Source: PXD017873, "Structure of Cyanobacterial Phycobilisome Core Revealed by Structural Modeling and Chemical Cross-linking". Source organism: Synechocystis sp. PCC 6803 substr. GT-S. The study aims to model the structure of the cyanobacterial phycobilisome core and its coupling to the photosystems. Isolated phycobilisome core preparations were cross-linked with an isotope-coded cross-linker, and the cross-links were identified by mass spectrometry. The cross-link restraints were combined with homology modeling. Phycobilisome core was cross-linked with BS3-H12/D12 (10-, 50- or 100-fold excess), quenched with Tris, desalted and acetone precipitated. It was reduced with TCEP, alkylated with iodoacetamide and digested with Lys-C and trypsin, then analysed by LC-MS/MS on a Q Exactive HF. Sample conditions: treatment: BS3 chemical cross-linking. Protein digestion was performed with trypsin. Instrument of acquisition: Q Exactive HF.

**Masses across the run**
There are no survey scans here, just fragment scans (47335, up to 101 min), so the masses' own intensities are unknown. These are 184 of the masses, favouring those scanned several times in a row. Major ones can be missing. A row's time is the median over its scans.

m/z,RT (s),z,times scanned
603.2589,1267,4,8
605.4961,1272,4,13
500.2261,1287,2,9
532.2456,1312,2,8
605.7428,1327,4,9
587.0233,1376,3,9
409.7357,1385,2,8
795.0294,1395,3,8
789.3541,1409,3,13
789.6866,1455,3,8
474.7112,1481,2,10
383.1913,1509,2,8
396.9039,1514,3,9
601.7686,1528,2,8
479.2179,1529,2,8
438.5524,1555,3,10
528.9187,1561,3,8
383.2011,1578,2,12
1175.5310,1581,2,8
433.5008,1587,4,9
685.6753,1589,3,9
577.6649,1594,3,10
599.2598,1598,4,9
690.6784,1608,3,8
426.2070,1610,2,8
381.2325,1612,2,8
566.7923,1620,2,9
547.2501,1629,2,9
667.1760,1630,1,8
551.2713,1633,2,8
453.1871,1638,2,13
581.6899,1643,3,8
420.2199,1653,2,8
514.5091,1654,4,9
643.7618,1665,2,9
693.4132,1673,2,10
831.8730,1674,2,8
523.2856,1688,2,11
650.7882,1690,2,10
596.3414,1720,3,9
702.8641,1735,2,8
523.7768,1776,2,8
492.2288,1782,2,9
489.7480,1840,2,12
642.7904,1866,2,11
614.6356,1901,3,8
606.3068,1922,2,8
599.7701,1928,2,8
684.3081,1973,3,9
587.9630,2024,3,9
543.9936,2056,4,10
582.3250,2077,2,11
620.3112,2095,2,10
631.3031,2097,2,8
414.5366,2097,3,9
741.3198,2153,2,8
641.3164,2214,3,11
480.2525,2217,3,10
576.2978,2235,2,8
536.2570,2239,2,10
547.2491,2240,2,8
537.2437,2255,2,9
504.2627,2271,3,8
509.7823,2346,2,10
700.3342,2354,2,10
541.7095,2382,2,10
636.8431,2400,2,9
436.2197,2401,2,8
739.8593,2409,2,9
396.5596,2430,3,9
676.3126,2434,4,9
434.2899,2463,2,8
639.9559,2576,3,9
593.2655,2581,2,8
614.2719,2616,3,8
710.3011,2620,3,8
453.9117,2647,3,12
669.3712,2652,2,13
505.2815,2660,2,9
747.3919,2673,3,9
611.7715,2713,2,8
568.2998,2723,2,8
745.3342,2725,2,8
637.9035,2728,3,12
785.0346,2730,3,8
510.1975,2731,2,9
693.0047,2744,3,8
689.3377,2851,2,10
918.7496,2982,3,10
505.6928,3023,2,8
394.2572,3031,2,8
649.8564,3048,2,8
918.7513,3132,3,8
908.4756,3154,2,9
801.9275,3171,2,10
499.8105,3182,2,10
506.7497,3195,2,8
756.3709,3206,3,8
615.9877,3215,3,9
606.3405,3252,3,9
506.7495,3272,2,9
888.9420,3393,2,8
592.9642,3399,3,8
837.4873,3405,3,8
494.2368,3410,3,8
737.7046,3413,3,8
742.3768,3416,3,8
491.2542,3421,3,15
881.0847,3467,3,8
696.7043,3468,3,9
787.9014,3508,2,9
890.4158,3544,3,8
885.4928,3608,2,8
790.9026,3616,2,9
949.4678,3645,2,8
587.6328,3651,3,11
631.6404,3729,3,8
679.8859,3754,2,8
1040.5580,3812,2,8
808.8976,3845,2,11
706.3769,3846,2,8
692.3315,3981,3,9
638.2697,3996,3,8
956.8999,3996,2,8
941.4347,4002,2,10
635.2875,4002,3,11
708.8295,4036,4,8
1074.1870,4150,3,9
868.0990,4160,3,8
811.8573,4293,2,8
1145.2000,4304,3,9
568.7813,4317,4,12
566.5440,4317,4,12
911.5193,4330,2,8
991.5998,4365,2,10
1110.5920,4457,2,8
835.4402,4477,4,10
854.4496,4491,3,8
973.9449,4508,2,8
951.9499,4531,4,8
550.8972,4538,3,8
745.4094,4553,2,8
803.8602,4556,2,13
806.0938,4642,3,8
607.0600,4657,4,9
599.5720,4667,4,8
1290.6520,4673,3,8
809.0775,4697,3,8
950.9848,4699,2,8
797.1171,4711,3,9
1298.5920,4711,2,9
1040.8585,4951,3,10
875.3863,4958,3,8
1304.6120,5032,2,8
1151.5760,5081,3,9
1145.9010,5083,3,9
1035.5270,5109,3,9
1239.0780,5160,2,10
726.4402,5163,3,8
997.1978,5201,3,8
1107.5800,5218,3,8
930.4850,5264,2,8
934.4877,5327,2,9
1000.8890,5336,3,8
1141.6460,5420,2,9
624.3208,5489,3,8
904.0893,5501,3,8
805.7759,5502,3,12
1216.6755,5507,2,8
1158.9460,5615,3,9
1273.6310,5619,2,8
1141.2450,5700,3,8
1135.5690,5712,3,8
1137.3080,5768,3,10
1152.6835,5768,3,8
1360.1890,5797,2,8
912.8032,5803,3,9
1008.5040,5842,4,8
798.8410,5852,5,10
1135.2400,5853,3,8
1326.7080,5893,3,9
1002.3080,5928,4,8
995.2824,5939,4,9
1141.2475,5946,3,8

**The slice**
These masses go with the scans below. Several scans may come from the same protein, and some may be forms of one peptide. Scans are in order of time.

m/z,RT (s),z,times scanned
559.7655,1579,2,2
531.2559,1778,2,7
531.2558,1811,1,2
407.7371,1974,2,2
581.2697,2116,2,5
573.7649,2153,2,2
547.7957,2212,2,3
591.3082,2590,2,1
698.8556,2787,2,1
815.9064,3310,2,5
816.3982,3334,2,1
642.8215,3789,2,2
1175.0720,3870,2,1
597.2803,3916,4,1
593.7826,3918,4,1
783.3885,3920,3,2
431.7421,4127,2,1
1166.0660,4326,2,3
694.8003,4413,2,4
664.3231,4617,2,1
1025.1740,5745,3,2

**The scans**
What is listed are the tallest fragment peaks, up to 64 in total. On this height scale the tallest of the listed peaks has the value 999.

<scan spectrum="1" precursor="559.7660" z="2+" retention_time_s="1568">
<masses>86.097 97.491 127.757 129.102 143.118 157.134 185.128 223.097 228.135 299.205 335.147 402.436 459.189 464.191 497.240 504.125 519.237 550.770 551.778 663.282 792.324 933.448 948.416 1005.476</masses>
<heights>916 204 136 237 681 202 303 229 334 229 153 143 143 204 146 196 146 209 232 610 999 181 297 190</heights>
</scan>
Match: GLGVEAQEC(cam)R
Match confidence: very high
Alternatives: n/a
Fragment annotation: y6 at 792.324 | L/I immonium at 86.097 | a2 at 143.118 | y5 at 663.282 | b3 at 228.135 | y8 at 948.416 | y3 at 464.191 | y2 at 335.147

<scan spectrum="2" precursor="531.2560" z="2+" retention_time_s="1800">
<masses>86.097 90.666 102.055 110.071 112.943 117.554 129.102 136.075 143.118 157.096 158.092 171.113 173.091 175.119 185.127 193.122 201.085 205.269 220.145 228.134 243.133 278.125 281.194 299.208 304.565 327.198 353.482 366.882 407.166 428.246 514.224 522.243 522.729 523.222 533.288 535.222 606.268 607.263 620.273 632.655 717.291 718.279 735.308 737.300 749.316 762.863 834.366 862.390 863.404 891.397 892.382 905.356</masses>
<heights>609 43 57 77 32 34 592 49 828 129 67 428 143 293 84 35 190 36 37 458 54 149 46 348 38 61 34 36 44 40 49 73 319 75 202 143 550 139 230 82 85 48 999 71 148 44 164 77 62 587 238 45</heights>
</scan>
Relative to scan 1, the neutral mass is about 57.02 Da lighter. Recurring here: scan 1's b3. Shifted by that mass: scan 1's y2 to 278.125, y3 to 407.166, y5 to 606.268, y6 to 735.308, y8 to 891.397.
Match: GLGVEAQECR
Match confidence: very high
Alternatives: n/a
Fragment annotation: y6 at 735.308 | a2 at 143.118 | L/I immonium at 86.097 | int. GV-CO at 129.102 | y8 at 891.397 | y5 at 606.268 | b3 at 228.134 | b2 at 171.113 | a4 at 299.208 | y1 at 175.119 | int. EA at 201.085 | y7 at 834.366 | y2 at 278.125 | y4 at 535.222 | int. EA-CO at 173.091 | int. GV at 157.096 | y6-H2O at 717.291 | parent-H2O++ at 522.243 | y1-NH3 at 158.092 | b4 at 327.198 | E immonium at 102.055 | y6-NH3 at 718.279 | y3 at 407.166

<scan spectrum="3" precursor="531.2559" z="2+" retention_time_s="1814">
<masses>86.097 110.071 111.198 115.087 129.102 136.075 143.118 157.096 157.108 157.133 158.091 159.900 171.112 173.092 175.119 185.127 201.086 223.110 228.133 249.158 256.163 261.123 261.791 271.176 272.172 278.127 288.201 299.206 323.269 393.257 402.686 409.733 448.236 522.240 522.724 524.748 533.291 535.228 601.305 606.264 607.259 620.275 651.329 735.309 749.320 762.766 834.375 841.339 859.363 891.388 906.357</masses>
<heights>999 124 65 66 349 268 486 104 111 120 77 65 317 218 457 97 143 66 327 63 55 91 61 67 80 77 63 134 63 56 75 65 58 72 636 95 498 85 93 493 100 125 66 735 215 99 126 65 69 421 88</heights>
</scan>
The same precursor as scan 2 and at about the same time. The peaks in common include scan 2's b3, y1, y2, y4, y5, y6, y7 and y8.
Match: GLGVEAQECR
Match confidence: very high
Alternatives: n/a
Fragment annotation: L/I immonium at 86.097 | y6 at 735.309 | y5 at 606.264 | a2 at 143.118 | y1 at 175.119 | y8 at 891.388 | int. GV-CO at 129.102 | b3 at 228.133 | b2 at 171.112 | int. EA-CO at 173.092 | int. EA at 201.086 | y7 at 834.375 | y1-H2O at 157.108 | int. GV at 157.096 | y4 at 535.228 | y1-NH3 at 158.091 | y2 at 278.127 | parent-H2O++ at 522.240

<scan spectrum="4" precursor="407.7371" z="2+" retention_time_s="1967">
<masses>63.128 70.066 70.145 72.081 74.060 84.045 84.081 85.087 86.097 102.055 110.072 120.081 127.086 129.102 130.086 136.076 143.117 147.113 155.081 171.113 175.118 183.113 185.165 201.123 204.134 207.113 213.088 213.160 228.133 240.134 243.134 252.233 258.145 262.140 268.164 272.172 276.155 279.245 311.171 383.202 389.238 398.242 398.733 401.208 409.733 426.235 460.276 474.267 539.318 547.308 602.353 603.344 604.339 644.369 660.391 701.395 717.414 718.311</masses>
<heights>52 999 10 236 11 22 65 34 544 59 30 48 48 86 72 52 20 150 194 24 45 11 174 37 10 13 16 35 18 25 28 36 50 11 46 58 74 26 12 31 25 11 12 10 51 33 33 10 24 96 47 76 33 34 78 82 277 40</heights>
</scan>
Match: PGLSALEK
Match confidence: very high
Alternatives: n/a
Fragment annotation: P immonium at 70.066 | L/I immonium at 86.097 | y7 at 717.414 | b2 at 155.081 | y1 at 147.113 | y5 at 547.308 | y1-H2O at 129.102 | y6 at 660.391 | y2 at 276.155 | y1-NH3 at 130.086 | K-NH3 immonium at 84.081 | E immonium at 102.055 | y2-H2O at 258.145 | a2 at 127.086 | b3 at 268.164 | int. LS at 201.123 | y4 at 460.276 | b5 at 426.235 | int. LE at 243.134 | y3 at 389.238 | int. GL at 171.113 | b6 at 539.318 | E-H2O immonium at 84.045 | int. GL-CO at 143.117 | parent-H2O++ at 398.733 | int. LS-H2O at 183.113 | a5 at 398.242

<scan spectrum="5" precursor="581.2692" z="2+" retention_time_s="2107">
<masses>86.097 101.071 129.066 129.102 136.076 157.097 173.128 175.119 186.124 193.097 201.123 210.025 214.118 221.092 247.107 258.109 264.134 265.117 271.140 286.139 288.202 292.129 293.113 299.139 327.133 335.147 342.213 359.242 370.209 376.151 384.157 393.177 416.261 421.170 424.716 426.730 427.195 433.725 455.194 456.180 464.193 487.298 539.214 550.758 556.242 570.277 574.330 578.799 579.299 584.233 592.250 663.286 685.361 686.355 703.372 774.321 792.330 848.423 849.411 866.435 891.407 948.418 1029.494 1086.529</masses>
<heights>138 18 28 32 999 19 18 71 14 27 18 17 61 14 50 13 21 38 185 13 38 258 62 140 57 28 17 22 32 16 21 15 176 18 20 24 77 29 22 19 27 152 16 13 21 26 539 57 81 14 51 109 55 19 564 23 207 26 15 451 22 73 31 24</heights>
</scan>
Compared with scan 1, this peptide measures about 43.01 Da heavier. The peaks in common include that scan's y2, y3, y5, y6 and y8. Shifted by that mass: that scan's b3 to 271.140.
Match: (carb)-GLGVEAQEC(cam)R
Match confidence: high
Alternatives: n/a
Fragment annotation: y6 at 792.330 | b3 at 271.140 | L/I immonium at 86.097 | y5 at 663.286 | y8 at 948.418 | y1 at 175.119 | b2 at 214.118 | y4 at 592.250 | b4 at 370.209 | y2 at 335.147 | y3 at 464.193 | y6-H2O at 774.321 | y7 at 891.407 | Q immonium at 101.071 | a4 at 342.213 | a2 at 186.124

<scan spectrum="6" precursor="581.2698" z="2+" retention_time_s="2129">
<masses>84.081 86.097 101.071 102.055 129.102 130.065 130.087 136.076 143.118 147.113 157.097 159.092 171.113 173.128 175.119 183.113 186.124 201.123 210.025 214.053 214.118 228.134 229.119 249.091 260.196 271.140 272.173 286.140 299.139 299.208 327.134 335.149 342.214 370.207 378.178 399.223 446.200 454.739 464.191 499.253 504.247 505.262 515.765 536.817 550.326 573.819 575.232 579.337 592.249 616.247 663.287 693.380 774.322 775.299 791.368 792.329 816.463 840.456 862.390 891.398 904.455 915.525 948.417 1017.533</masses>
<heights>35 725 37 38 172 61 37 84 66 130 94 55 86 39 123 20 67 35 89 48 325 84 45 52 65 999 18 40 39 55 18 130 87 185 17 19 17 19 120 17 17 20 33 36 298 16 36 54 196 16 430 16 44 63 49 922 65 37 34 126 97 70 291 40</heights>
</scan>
Same precursor as scan 5 and at about the same time. Recurring here: that scan's y1, y2, y3, y4, y5, y6, y7 and y8.
Match: (carb)-GLGVEAQEC(cam)R
Match confidence: high
Alternatives: n/a
Fragment annotation: b3 at 271.140 | y6 at 792.329 | L/I immonium at 86.097 | y5 at 663.287 | b2 at 214.118 | y8 at 948.417 | y4 at 592.249 | b4 at 370.207 | int. GV-CO at 129.102 | y2 at 335.149 | y7 at 891.398 | y1 at 175.119 | y3 at 464.191 | int. GV at 157.097 | a4 at 342.214 | int. LG at 171.113 | a2 at 186.124 | int. LG-CO at 143.118 | y6-NH3 at 775.299 | int. VE at 229.119 | y6-H2O at 774.322 | int. GVE at 286.140 | E immonium at 102.055 | Q immonium at 101.071 | int. VE-CO at 201.123 | int. LGVE at 399.223 | b5 at 499.253 | y7++ at 446.200

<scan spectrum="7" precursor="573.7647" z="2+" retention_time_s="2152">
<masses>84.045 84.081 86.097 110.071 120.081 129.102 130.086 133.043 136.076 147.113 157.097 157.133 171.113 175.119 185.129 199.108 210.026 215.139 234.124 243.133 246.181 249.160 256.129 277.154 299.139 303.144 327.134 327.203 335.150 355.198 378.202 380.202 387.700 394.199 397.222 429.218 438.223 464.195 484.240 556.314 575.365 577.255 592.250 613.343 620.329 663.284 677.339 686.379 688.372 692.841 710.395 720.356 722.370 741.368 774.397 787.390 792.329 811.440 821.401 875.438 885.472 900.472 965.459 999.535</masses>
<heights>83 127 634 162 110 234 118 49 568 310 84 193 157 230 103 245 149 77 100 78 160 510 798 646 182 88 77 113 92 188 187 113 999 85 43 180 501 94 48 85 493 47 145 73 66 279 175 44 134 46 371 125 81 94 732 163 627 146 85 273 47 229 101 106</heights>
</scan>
Against scan 1, this peptide measures about 28.00 Da heavier. The peaks in common include scan 1's y2, y3, y5 and y6. Moved by the same mass: scan 1's b3 to 256.129.
Match: (fo)-GLGVEAQEC(cam)R
Match confidence: high
Alternatives: n/a
Fragment annotation: b3 at 256.129 | L/I immonium at 86.097 | y6 at 792.329 | y5 at 663.284 | b2 at 199.108 | y1 at 175.119 | b4 at 355.198 | a2 at 171.113 | y4 at 592.250 | a4 at 327.203 | y3 at 464.195 | y2 at 335.150 | E-H2O immonium at 84.045 | C(cam) immonium at 133.043 | b5 at 484.240

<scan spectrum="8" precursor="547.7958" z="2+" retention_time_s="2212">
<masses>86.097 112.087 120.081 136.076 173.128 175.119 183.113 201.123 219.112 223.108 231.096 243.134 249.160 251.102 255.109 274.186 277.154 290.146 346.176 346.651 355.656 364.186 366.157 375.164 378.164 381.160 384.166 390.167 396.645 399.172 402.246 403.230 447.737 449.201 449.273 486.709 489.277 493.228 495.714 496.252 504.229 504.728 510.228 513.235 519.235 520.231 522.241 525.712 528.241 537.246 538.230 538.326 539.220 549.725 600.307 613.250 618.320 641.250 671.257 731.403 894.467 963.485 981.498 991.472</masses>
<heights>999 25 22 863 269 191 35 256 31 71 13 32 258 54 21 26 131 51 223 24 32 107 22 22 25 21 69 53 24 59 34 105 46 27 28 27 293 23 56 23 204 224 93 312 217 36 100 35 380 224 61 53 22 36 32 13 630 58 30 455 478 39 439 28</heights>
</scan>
Match: ISYLESQVR
Match confidence: very high
Alternatives: n/a
Fragment annotation: L/I immonium at 86.097 | Y immonium at 136.076 | y5 at 618.320 | y7 at 894.467 | y6 at 731.403 | y8 at 981.498 | y4 at 489.277 | a2 at 173.128 | int. YL-CO at 249.160 | b2 at 201.123 | b3-H2O at 346.176 | y1 at 175.119 | int. YL at 277.154 | b3 at 364.186 | int. SY-CO at 223.108 | int. SY at 251.102 | y7++ at 447.737 | y8-H2O at 963.485 | b2-H2O at 183.113 | y3 at 402.246 | y5-H2O at 600.307 | int. LE at 243.134 | y2 at 274.186 | R-NH3 immonium at 112.087 | int. SYLE at 493.228

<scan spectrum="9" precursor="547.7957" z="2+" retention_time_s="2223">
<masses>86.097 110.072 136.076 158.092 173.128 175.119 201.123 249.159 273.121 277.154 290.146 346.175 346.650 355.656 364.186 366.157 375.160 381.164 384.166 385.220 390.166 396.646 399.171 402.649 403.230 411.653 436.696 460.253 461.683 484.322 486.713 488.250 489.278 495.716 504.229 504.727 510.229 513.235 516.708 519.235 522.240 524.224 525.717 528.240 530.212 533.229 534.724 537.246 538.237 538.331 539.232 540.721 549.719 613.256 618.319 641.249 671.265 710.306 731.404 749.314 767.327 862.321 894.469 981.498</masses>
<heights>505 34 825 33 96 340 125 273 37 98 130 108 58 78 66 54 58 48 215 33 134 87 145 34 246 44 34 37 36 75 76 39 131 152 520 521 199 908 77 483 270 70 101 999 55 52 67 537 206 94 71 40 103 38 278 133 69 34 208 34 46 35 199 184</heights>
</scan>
The same precursor as scan 8 and at about the same time. Recurring here: scan 8's b2, b3, y1, y4, y5, y6, y7 and y8.
Match: ISYLESQVR
Match confidence: very high
Alternatives: n/a
Fragment annotation: Y immonium at 136.076 | L/I immonium at 86.097 | y1 at 175.119 | y5 at 618.319 | y6 at 731.404 | y7 at 894.469 | y8 at 981.498 | y4 at 489.278 | b2 at 201.123 | b3-H2O at 346.175 | a2 at 173.128 | b3 at 364.186 | y3-NH3 at 385.220 | y1-NH3 at 158.092

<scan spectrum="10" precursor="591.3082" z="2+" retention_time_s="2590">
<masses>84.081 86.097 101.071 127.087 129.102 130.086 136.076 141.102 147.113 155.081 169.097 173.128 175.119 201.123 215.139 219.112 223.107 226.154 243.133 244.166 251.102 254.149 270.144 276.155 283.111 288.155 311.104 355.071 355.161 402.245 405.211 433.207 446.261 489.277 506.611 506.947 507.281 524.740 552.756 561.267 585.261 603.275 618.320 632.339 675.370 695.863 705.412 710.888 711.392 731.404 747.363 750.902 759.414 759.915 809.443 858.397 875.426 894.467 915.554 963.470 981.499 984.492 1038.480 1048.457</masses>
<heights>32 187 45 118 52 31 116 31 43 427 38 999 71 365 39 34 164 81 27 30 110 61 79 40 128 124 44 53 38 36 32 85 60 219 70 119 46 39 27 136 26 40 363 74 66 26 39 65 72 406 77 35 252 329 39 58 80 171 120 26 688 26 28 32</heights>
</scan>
Relative to scan 8, the neutral mass is about 87.02 Da heavier. Shared peaks include scan 8's y1, y3, y4, y5, y6, y7 and y8. Shifted by that mass: that scan's b2 to 288.155 (b3 here).
Match: SISYLESQVR
Match confidence: high
Alternatives: n/a
Fragment annotation: a2 at 173.128 | y8 at 981.499 | y6 at 731.404 | b2 at 201.123 | y5 at 618.320 | y4 at 489.277 | L/I immonium at 86.097 | y7 at 894.467 | int. SY-CO at 223.107 | b3 at 288.155 | Y immonium at 136.076 | int. SY at 251.102 | b4-H2O at 433.207 | b3-H2O at 270.144 | y1 at 175.119 | Q immonium at 101.071 | int. LE-CO at 215.139 | y3 at 402.245 | int. LE at 243.133

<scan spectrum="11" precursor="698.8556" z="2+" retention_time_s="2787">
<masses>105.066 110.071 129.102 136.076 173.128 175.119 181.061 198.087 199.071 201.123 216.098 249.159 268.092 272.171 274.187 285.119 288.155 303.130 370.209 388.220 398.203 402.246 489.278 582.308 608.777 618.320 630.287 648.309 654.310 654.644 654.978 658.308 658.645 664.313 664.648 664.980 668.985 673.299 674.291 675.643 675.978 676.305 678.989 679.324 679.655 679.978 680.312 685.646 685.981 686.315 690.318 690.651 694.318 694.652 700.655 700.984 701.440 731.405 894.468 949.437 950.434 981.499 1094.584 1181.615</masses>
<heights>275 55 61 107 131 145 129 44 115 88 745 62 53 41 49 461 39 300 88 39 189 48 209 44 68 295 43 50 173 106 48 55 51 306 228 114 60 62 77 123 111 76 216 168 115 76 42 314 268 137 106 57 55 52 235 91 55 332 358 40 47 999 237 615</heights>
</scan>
Against scan 10, this peptide measures about 215.09 Da heavier. Shared peaks include that scan's y1, y3, y4, y5, y6, y7 and y8.
Match: SQSISYLESQVR
Match confidence: very high
Alternatives: n/a
Fragment annotation: y8 at 981.499 | b2 at 216.098 | y10 at 1181.615 | b3-H2O at 285.119 | y7 at 894.468 | y6 at 731.405 | b3 at 303.130 | y5 at 618.320 | y9 at 1094.584 | y4 at 489.278 | b4-H2O at 398.203 | y1 at 175.119 | int. SI-CO at 173.128 | b2-NH3 at 199.071 | Y immonium at 136.076 | int. SI at 201.123 | y2 at 274.187 | y3 at 402.246 | b2-H2O at 198.087 | y10-H2O++ at 582.308 | int. SIS at 288.155

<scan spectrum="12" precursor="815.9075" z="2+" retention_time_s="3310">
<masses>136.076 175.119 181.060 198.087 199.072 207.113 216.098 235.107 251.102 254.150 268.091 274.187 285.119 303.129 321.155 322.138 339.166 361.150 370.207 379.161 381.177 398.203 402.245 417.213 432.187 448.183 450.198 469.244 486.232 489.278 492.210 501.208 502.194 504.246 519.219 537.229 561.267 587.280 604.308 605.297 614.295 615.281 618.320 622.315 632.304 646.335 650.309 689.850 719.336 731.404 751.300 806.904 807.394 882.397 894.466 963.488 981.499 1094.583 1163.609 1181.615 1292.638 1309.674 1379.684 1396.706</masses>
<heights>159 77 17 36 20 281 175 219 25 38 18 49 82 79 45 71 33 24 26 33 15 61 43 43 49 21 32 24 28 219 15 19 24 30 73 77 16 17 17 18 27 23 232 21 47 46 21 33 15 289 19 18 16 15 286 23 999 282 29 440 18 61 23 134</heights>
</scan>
Compared with scan 11, this peptide measures about 234.10 Da heavier. The peaks in common include that scan's y3, y4, y5, y6, y7, y8, y9 and y10. Moved by the same mass: that scan's b2 to 450.198 (b4 here), b3 to 537.229 (b5 here).
Match: AYSQSISYLESQVR
Match confidence: very high
Alternatives: n/a
Fragment annotation: y8 at 981.499 | y10 at 1181.615 | y6 at 731.404 | y7 at 894.466 | y9 at 1094.583 | a2 at 207.113 | y5 at 618.320 | y4 at 489.278 | b2 at 235.107 | int. SQ at 216.098 | Y immonium at 136.076 | y12 at 1396.706 | int. SQS-H2O at 285.119 | int. SQS at 303.129 | b5 at 537.229 | y1 at 175.119 | b5-H2O at 519.219 | b3 at 322.138 | y11 at 1309.674 | b4-H2O at 432.187 | y2 at 274.187 | b6-H2O at 632.304 | y11-H2O++ at 646.335 | y3 at 402.245 | int. SQ-H2O at 198.087 | int. YSQ at 379.161 | y12-H2O++ at 689.850 | b4 at 450.198 | y10-H2O at 1163.609 | int. YS at 251.102 | int. YSQ-H2O at 361.150 | y12-NH3 at 1379.684 | y8-H2O at 963.488 | b6 at 650.309 | a6 at 622.315 | parent-H2O++ at 806.904 | y11-NH3 at 1292.638 | parent-NH3++ at 807.394 | b7-H2O at 719.336 | b8-H2O at 882.397

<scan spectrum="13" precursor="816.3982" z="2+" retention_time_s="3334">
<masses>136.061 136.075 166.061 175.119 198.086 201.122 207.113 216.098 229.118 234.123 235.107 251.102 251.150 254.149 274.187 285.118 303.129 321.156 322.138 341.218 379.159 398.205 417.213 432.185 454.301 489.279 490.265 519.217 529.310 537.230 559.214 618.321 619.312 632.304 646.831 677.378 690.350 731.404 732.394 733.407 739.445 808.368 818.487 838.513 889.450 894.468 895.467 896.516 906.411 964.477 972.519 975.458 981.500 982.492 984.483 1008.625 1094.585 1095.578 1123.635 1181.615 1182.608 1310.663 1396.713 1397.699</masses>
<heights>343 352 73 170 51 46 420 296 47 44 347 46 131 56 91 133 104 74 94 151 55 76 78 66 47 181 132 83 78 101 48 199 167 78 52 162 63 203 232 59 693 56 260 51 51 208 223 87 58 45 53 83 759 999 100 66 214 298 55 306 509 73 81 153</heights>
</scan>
Relative to scan 12, the neutral mass is about 0.98 Da heavier. The peaks in common include that scan's b2, b3, b5, y1 and y2. Moved by the same mass: that scan's y4 to 490.265, y5 to 619.312, y6 to 732.394, y7 to 895.467, y8 to 982.492.
Match: AYSQSISYLESQ(deam)VR
Match confidence: high
Alternatives: n/a
Fragment annotation: y8 at 982.492 | y10 at 1182.608 | a2 at 207.113 | Y immonium at 136.075 | b2 at 235.107 | y9 at 1095.578 | int. SQ at 216.098 | y6 at 732.394 | y7 at 895.467 | y1 at 175.119 | y5 at 619.312 | y12 at 1397.699 | int. SQS-H2O at 285.118 | y4 at 490.265 | int. SQS at 303.129 | b5 at 537.230 | b3 at 322.138 | y2 at 274.187 | b5-H2O at 519.217 | b6-H2O at 632.304 | y11 at 1310.663 | b4-H2O at 432.185 | y12-H2O++ at 690.350 | y11-H2O++ at 646.831 | int. Q(deam)V at 229.118 | y8-H2O at 964.477

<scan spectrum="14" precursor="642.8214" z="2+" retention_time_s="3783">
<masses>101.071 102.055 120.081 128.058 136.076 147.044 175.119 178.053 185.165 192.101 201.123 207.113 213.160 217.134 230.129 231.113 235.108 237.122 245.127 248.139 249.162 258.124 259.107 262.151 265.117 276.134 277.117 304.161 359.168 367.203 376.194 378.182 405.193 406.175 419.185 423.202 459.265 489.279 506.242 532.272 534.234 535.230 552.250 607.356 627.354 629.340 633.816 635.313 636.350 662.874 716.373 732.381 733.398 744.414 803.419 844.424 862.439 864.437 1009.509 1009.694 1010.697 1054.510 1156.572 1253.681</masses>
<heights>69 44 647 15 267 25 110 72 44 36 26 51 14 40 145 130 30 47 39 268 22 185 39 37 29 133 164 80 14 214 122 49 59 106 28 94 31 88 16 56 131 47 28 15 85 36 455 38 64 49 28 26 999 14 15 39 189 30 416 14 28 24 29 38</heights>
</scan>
Match: QFFEPFINSR
Match confidence: very high
Alternatives: n/a
Fragment annotation: y6 at 733.398 | F immonium at 120.081 | parent-H2O++ at 633.816 | y8 at 1009.509 | a2 at 248.139 | y6++ at 367.203 | y7 at 862.439 | b2-H2O at 258.124 | int. FE at 277.117 | b2 at 276.134 | b4-H2O at 534.234 | y3 at 376.194 | y1 at 175.119 | b3-NH3 at 406.175 | b3 at 423.202 | y4 at 489.279 | a1 at 101.071 | y5 at 636.350 | b3-H2O at 405.193 | E immonium at 102.055 | b2-NH3 at 259.107 | y7-H2O at 844.424 | y2-NH3 at 245.127 | y2 at 262.151 | y9 at 1156.572 | b4 at 552.250 | y6-NH3 at 716.373 | y3-NH3 at 359.168

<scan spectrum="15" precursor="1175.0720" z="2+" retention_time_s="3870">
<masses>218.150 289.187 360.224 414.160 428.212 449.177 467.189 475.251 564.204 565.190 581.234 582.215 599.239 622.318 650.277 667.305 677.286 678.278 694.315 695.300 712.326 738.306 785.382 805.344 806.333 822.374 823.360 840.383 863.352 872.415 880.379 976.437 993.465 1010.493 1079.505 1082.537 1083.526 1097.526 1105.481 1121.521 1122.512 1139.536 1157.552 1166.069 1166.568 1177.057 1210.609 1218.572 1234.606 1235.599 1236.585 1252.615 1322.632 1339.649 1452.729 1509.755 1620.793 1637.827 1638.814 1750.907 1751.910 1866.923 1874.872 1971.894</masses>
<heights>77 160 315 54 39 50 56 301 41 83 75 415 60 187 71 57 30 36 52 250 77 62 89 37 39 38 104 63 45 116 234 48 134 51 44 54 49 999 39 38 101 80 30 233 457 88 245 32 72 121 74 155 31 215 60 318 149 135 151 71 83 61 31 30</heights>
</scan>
Match: QGPSNDIQGLELPQSYFN(deam)AAAK
Match confidence: very high
Alternatives: n/a
Fragment annotation: y10 at 1097.526 | parent-H2O++ M+1 at 1166.568 | b6-NH3 at 582.215 | y14 at 1509.755 | y4 at 360.224 | y5 at 475.251 | b7-NH3 at 695.300 | y11 at 1210.609 | b9-NH3 at 880.379 | parent-H2O++ at 1166.069 | y12 at 1339.649 | y6 at 622.318 | y3 at 289.187 | b12 at 1252.615 | y15-NH3 at 1620.793 | y15 at 1637.827 | b10-NH3 at 993.465 | b12-NH3 at 1235.599 | y8 at 872.415 | b8-NH3 at 823.360 | b11-NH3 at 1122.512 | y7 at 785.382 | y16 M+1 at 1751.910 | b11 at 1139.536 | y2 at 218.150 | b7 at 712.326 | b6-H2O at 581.234 | b12-H2O at 1234.606 | y16 at 1750.907 | b8 at 840.383 | int. PQSYFN(deam) at 738.306 | b6 at 599.239 | y13 at 1452.729 | b5-NH3 at 467.189 | int. PSND at 414.160 | y20++ at 1082.537 | b7-H2O at 694.315 | b10 at 1010.493 | y10-H2O at 1079.505 | int. QGLE at 428.212 | b11-H2O at 1121.521 | b8-H2O at 822.374 | y12-NH3 at 1322.632 | b18-H2O at 1971.894

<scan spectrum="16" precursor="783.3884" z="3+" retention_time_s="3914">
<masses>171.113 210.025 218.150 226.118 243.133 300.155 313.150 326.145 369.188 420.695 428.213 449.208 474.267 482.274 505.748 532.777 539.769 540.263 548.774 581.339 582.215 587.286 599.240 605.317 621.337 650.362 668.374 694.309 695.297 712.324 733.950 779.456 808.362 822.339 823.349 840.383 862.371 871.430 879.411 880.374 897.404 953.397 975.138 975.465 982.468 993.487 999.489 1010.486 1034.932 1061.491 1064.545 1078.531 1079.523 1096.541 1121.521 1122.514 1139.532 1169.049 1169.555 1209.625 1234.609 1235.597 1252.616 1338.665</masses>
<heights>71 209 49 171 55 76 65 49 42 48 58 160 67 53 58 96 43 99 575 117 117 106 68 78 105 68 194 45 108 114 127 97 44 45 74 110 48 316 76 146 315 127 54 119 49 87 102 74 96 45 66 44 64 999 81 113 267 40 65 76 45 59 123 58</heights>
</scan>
Against scan 15, this peptide measures about 0.99 Da lighter. Shared peaks include scan 15's b6, b7, b8, b10, b11, b12 and y2. Shifted by that mass: that scan's y5 to 474.267, y6 to 621.337, y8 to 871.430, y10 to 1096.541, y11 to 1209.625.
Match: QGPSNDIQGLELPQSYFNAAAK
Match confidence: very high
Alternatives: n/a
Fragment annotation: y10 at 1096.541 | y10++ at 548.774 | y8 at 871.430 | b9 at 897.404 | b11 at 1139.532 | int. PQ at 226.118 | b9-NH3 at 880.374 | b12 at 1252.616 | b6-NH3 at 582.215 | b7 at 712.324 | b11-NH3 at 1122.514 | b8 at 840.383 | b7-NH3 at 695.297 | y6 at 621.337 | y9 at 999.489 | y10-NH3++ at 540.263 | b11-H2O at 1121.521 | y11++ at 605.317 | int. GLE at 300.155 | y11 at 1209.625 | b10 at 1010.486 | int. GL at 171.113 | b6 at 599.240 | y5 at 474.267 | int. PQS at 313.150 | y10-NH3 at 1079.523 | b12-NH3 at 1235.597 | y12 at 1338.665 | int. QGLE at 428.213 | int. LE at 243.133 | y9-NH3 at 982.468 | y2 at 218.150 | b12-H2O at 1234.609 | b7-H2O at 694.309 | y10-H2O at 1078.531 | y10-H2O++ at 539.769

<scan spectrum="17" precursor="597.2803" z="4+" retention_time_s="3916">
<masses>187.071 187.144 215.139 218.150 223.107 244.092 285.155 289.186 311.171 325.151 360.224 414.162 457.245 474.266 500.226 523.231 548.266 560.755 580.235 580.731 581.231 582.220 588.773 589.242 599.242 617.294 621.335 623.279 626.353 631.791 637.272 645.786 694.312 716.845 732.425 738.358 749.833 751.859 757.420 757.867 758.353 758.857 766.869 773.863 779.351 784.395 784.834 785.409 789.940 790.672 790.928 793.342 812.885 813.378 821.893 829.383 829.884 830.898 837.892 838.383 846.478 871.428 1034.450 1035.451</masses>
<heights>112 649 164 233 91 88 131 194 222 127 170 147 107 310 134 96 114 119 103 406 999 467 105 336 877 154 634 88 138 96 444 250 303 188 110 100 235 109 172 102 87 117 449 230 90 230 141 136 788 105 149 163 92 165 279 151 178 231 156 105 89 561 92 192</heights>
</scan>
Match: QGPSNDIQGLELPQSYFNAAAK with a potassium ion in place of a proton (+37.956 Da) (unlocalised)
Match confidence: low
Alternatives: n/a
Fragment annotation: b6-H2O at 581.231 | b6 at 599.242 | y6 at 621.335 | y8 at 871.428 | b6-NH3 at 582.220 | y5 at 474.266 | b7-H2O at 694.312 | y2 at 218.150 | y14++ at 773.863 | y7 at 784.395 | y6++ at 311.171 | y3 at 289.186 | y15-NH3++ M+1 at 829.884 | y4 at 360.224 | y15++ at 837.892 | y15-NH3++ at 829.383 | int. PSND at 414.162 | y5-NH3 at 457.245 | int. PQSYF at 623.279

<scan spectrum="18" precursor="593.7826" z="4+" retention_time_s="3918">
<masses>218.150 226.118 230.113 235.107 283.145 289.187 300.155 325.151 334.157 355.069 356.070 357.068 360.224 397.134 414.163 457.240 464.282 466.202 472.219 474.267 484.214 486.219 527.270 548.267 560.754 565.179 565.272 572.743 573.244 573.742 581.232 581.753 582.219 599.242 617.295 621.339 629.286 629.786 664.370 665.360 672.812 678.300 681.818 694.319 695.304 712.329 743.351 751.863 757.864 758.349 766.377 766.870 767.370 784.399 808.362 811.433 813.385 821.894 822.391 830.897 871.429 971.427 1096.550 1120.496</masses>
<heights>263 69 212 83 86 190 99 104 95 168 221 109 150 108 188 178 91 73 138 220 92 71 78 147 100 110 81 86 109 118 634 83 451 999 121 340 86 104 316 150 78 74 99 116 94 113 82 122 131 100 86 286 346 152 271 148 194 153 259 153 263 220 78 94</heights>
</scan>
Match: no peptide assigned

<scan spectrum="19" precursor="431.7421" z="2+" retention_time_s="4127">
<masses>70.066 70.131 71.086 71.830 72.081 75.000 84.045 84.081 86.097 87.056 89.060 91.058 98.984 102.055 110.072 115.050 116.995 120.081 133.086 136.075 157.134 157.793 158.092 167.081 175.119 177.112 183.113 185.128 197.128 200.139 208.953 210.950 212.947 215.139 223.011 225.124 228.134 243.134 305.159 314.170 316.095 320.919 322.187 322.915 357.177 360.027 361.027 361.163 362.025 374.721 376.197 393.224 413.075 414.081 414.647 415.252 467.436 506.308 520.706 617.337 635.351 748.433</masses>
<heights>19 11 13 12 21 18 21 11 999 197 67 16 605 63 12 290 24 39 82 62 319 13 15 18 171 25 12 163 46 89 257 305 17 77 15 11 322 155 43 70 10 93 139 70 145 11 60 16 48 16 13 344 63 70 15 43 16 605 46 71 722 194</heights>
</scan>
Match: (carb)-ALELAFR
Match confidence: high
Alternatives: n/a
Fragment annotation: L/I immonium at 86.097 | y5 at 635.351 | y4 at 506.308 | y3 at 393.224 | b2 at 228.134 | int. LA-CO at 157.134 | b1 at 115.050 | a1 at 87.056 | y6 at 748.433 | y1 at 175.119 | int. LA at 185.128 | int. LE at 243.134 | b3 at 357.177 | y2 at 322.187 | a2 at 200.139 | int. LE-CO at 215.139 | y5-H2O at 617.337 | int. ELA at 314.170 | E immonium at 102.055 | y2-NH3 at 305.159 | F immonium at 120.081 | E-H2O immonium at 84.045 | y6++ at 374.721 | y1-NH3 at 158.092 | y3-NH3 at 376.197 | int. LE-H2O at 225.124

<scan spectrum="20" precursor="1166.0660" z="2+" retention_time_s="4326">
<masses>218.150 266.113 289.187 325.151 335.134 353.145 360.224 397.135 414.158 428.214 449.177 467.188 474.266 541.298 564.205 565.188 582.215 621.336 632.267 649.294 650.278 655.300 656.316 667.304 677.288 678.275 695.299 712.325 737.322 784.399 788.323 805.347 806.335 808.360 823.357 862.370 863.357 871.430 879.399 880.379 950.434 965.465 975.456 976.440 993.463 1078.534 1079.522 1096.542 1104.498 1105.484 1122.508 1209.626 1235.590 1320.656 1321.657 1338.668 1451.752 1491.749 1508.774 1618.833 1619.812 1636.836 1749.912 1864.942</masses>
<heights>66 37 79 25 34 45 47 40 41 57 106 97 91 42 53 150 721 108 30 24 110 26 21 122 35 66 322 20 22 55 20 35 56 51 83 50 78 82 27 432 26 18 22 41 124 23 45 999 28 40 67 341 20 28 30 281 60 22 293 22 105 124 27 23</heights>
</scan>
Compared with scan 16, the neutral mass is about 17.03 Da lighter. Shared peaks include scan 16's y2, y5, y6, y8, y10, y11 and y12. Shifted by that mass: scan 16's b6 to 582.215, b7 to 695.299, b8 to 823.357, b9 to 880.379, b10 to 993.463.
Match: (pyro)-QGPSNDIQGLELPQSYFNAAAK
Match confidence: very high
Alternatives: n/a
Fragment annotation: y10 at 1096.542 | b6 at 582.215 | b9 at 880.379 | y11 at 1209.626 | b7 at 695.299 | y14 at 1508.774 | y12 at 1338.668 | b6-NH3 at 565.188 | y15 at 1636.836 | b10 at 993.463 | a7 at 667.304 | y6 at 621.336 | b5-H2O at 449.177 | y15-NH3 at 1619.812 | b5 at 467.188 | y5 at 474.266 | b8 at 823.357 | y8 at 871.430 | y3 at 289.187 | b9-NH3 at 863.357 | b11 at 1122.508 | b7-NH3 at 678.275 | y2 at 218.150 | y13 at 1451.752 | int. QGLE at 428.214 | b8-NH3 at 806.335 | y7 at 784.399 | b6-H2O at 564.205 | b9-H2O at 862.370 | y4 at 360.224 | y10-NH3 at 1079.522 | b4 at 353.145 | int. PSND at 414.158 | b10-NH3 at 976.440 | b11-NH3 at 1105.484 | b3 at 266.113 | b7-H2O at 677.288 | b8-H2O at 805.347 | b4-H2O at 335.134 | y12-H2O M+1 at 1321.657 | y12-H2O at 1320.656 | b11-H2O at 1104.498 | y16 at 1749.912 | int. PSNDIQ at 655.300 | a4 at 325.151 | y10-H2O at 1078.534 | y17 at 1864.942 | y15-H2O at 1618.833 | int. PQSYFN at 737.322 | y14-NH3 at 1491.749 | b10-H2O at 975.456 | b12 at 1235.590 | a10 at 965.465

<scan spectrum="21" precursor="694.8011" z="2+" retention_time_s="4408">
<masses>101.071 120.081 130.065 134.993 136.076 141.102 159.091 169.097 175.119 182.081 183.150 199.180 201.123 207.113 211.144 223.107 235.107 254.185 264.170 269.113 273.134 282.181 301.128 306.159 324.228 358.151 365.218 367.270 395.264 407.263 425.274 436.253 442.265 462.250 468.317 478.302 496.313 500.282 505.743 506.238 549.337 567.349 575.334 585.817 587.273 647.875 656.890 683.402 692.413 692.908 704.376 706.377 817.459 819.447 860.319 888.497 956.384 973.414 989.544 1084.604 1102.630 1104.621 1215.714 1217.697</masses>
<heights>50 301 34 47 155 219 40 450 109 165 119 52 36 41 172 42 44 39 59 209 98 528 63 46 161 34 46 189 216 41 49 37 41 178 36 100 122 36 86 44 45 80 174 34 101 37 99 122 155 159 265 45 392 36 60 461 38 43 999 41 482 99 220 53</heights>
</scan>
Match: NWGMQQDLFSY
Match confidence: high
Alternatives: n/a
Fragment annotation: F immonium at 120.081 | y2 at 269.113 | y1 at 182.081 | Y immonium at 136.076 | a2 at 273.134 | b2 at 301.128 | Q immonium at 101.071 | b8 at 973.414 | W immonium at 159.091 | b8-NH3 at 956.384 | b3 at 358.151

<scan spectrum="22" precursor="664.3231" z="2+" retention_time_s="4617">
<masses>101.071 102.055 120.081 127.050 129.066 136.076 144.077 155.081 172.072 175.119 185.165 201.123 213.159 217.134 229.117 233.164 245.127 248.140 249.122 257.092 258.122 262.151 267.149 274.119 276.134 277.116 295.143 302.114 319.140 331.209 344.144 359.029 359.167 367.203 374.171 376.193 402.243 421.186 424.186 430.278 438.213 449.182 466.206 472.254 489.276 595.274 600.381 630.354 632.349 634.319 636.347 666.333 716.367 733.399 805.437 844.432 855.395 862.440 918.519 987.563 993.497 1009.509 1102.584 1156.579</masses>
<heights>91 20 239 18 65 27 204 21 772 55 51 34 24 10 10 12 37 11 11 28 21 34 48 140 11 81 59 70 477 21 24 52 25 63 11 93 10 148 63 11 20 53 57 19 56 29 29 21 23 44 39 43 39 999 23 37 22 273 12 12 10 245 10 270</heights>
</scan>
Against scan 14, the neutral mass is about 43.00 Da heavier. The peaks in common include scan 14's y3, y4, y5, y6, y6++, y7, y8 and y9. Moved by the same mass: that scan's b2 to 319.140, b3 to 466.206.
Match: (carb)-QFFEPFINSR
Match confidence: high
Alternatives: n/a
Fragment annotation: y6 at 733.399 | b1 at 172.072 | b2 at 319.140 | y7 at 862.440 | y9 at 1156.579 | y8 at 1009.509 | F immonium at 120.081 | a1 at 144.077 | y3 at 376.193 | Q immonium at 101.071 | int. FE at 277.116 | b2-NH3 at 302.114 | int. FFE at 424.186 | y6++ at 367.203 | int. FF at 295.143 | b3 at 466.206 | y4 at 489.276 | y1 at 175.119 | b3-NH3 at 449.182 | int. FF-CO at 267.149 | y6-NH3 at 716.367 | y5 at 636.347 | y7-H2O at 844.432 | y2-NH3 at 245.127 | y2 at 262.151 | y3-NH3 at 359.167 | a3 at 438.213 | E immonium at 102.055 | y4-NH3 at 472.254 | int. FE-CO at 249.122 | int. FEP at 374.171

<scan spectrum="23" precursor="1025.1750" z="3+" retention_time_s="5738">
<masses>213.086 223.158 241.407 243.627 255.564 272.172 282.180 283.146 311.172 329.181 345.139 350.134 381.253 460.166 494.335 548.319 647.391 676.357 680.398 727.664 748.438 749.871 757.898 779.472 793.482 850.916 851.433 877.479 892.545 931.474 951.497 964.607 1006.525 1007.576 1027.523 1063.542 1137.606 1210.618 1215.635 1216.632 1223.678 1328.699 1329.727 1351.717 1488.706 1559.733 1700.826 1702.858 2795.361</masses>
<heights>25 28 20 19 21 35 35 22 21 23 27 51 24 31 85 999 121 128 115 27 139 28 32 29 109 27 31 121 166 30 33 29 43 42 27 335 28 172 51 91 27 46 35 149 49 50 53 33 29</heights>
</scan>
Match: LPALVDALVDSQEYADYFGEETVPYLR
Match confidence: very high
Alternatives: n/a
Fragment annotation: y4 at 548.319 | y9 at 1063.542 | y10 at 1210.618 | b9 at 892.545 | b13 at 1351.717 | y6 at 748.438 | y5 at 647.391 | y7 at 877.479 | b7 at 680.398 | b8 at 793.482 | b5 at 494.335 | b16 at 1700.826 | int. YAD at 350.134 | y13 at 1559.733 | y12 at 1488.706 | y8 at 1006.525 | b10 at 1007.576 | b3 at 282.180 | int. DSQE at 460.166 | int. SQE at 345.139 | int. PALV at 381.253

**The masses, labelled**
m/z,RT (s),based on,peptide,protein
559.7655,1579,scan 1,GLGVEAQEC(cam)R,apcE
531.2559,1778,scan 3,GLGVEAQECR,apcE
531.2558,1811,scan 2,GLGVEAQECR,apcE
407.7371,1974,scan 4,PGLSALEK,apcE
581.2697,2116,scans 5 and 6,(carb)-GLGVEAQEC(cam)R,apcE
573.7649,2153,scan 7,(fo)-GLGVEAQEC(cam)R,apcE
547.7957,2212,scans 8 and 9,ISYLESQVR,apcE
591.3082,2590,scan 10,SISYLESQVR,apcE
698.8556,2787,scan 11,SQSISYLESQVR,apcE
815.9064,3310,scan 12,AYSQSISYLESQVR,apcE
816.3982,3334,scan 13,AYSQSISYLESQ(deam)VR,apcE
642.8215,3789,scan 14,QFFEPFINSR,apcE
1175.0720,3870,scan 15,QGPSNDIQGLELPQSYFN(deam)AAAK,apcE
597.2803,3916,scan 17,"QGPSNDIQGLELPQSYFNAAAK and a potassium ion in place of a proton (+37.956 Da), position not fixed by the fragments (only a guess)","apcE, if the peptide is right"
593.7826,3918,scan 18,unknown,-
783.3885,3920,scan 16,QGPSNDIQGLELPQSYFNAAAK,apcE
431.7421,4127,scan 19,(carb)-ALELAFR,apcE
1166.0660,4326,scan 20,(pyro)-QGPSNDIQGLELPQSYFNAAAK,apcE
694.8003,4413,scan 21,NWGMQQDLFSY,apcE
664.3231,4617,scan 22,(carb)-QFFEPFINSR,apcE
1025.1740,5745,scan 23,LPALVDALVDSQEYADYFGEETVPYLR,apcE

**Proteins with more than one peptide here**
- Scans 1, 2, 3, 4, 5, 6, 7, 8, 9, 10, 11, 12, 13, 14, 15, 16, 19, 20, 21, 22 and 23: 11 peptides of Phycobiliprotein ApcE (apcE, Q55544). These scans cover residues 242-263, 271-278, 297-310, 332-348 and 373-420 of its 896 residues. Scan 17 may belong here too.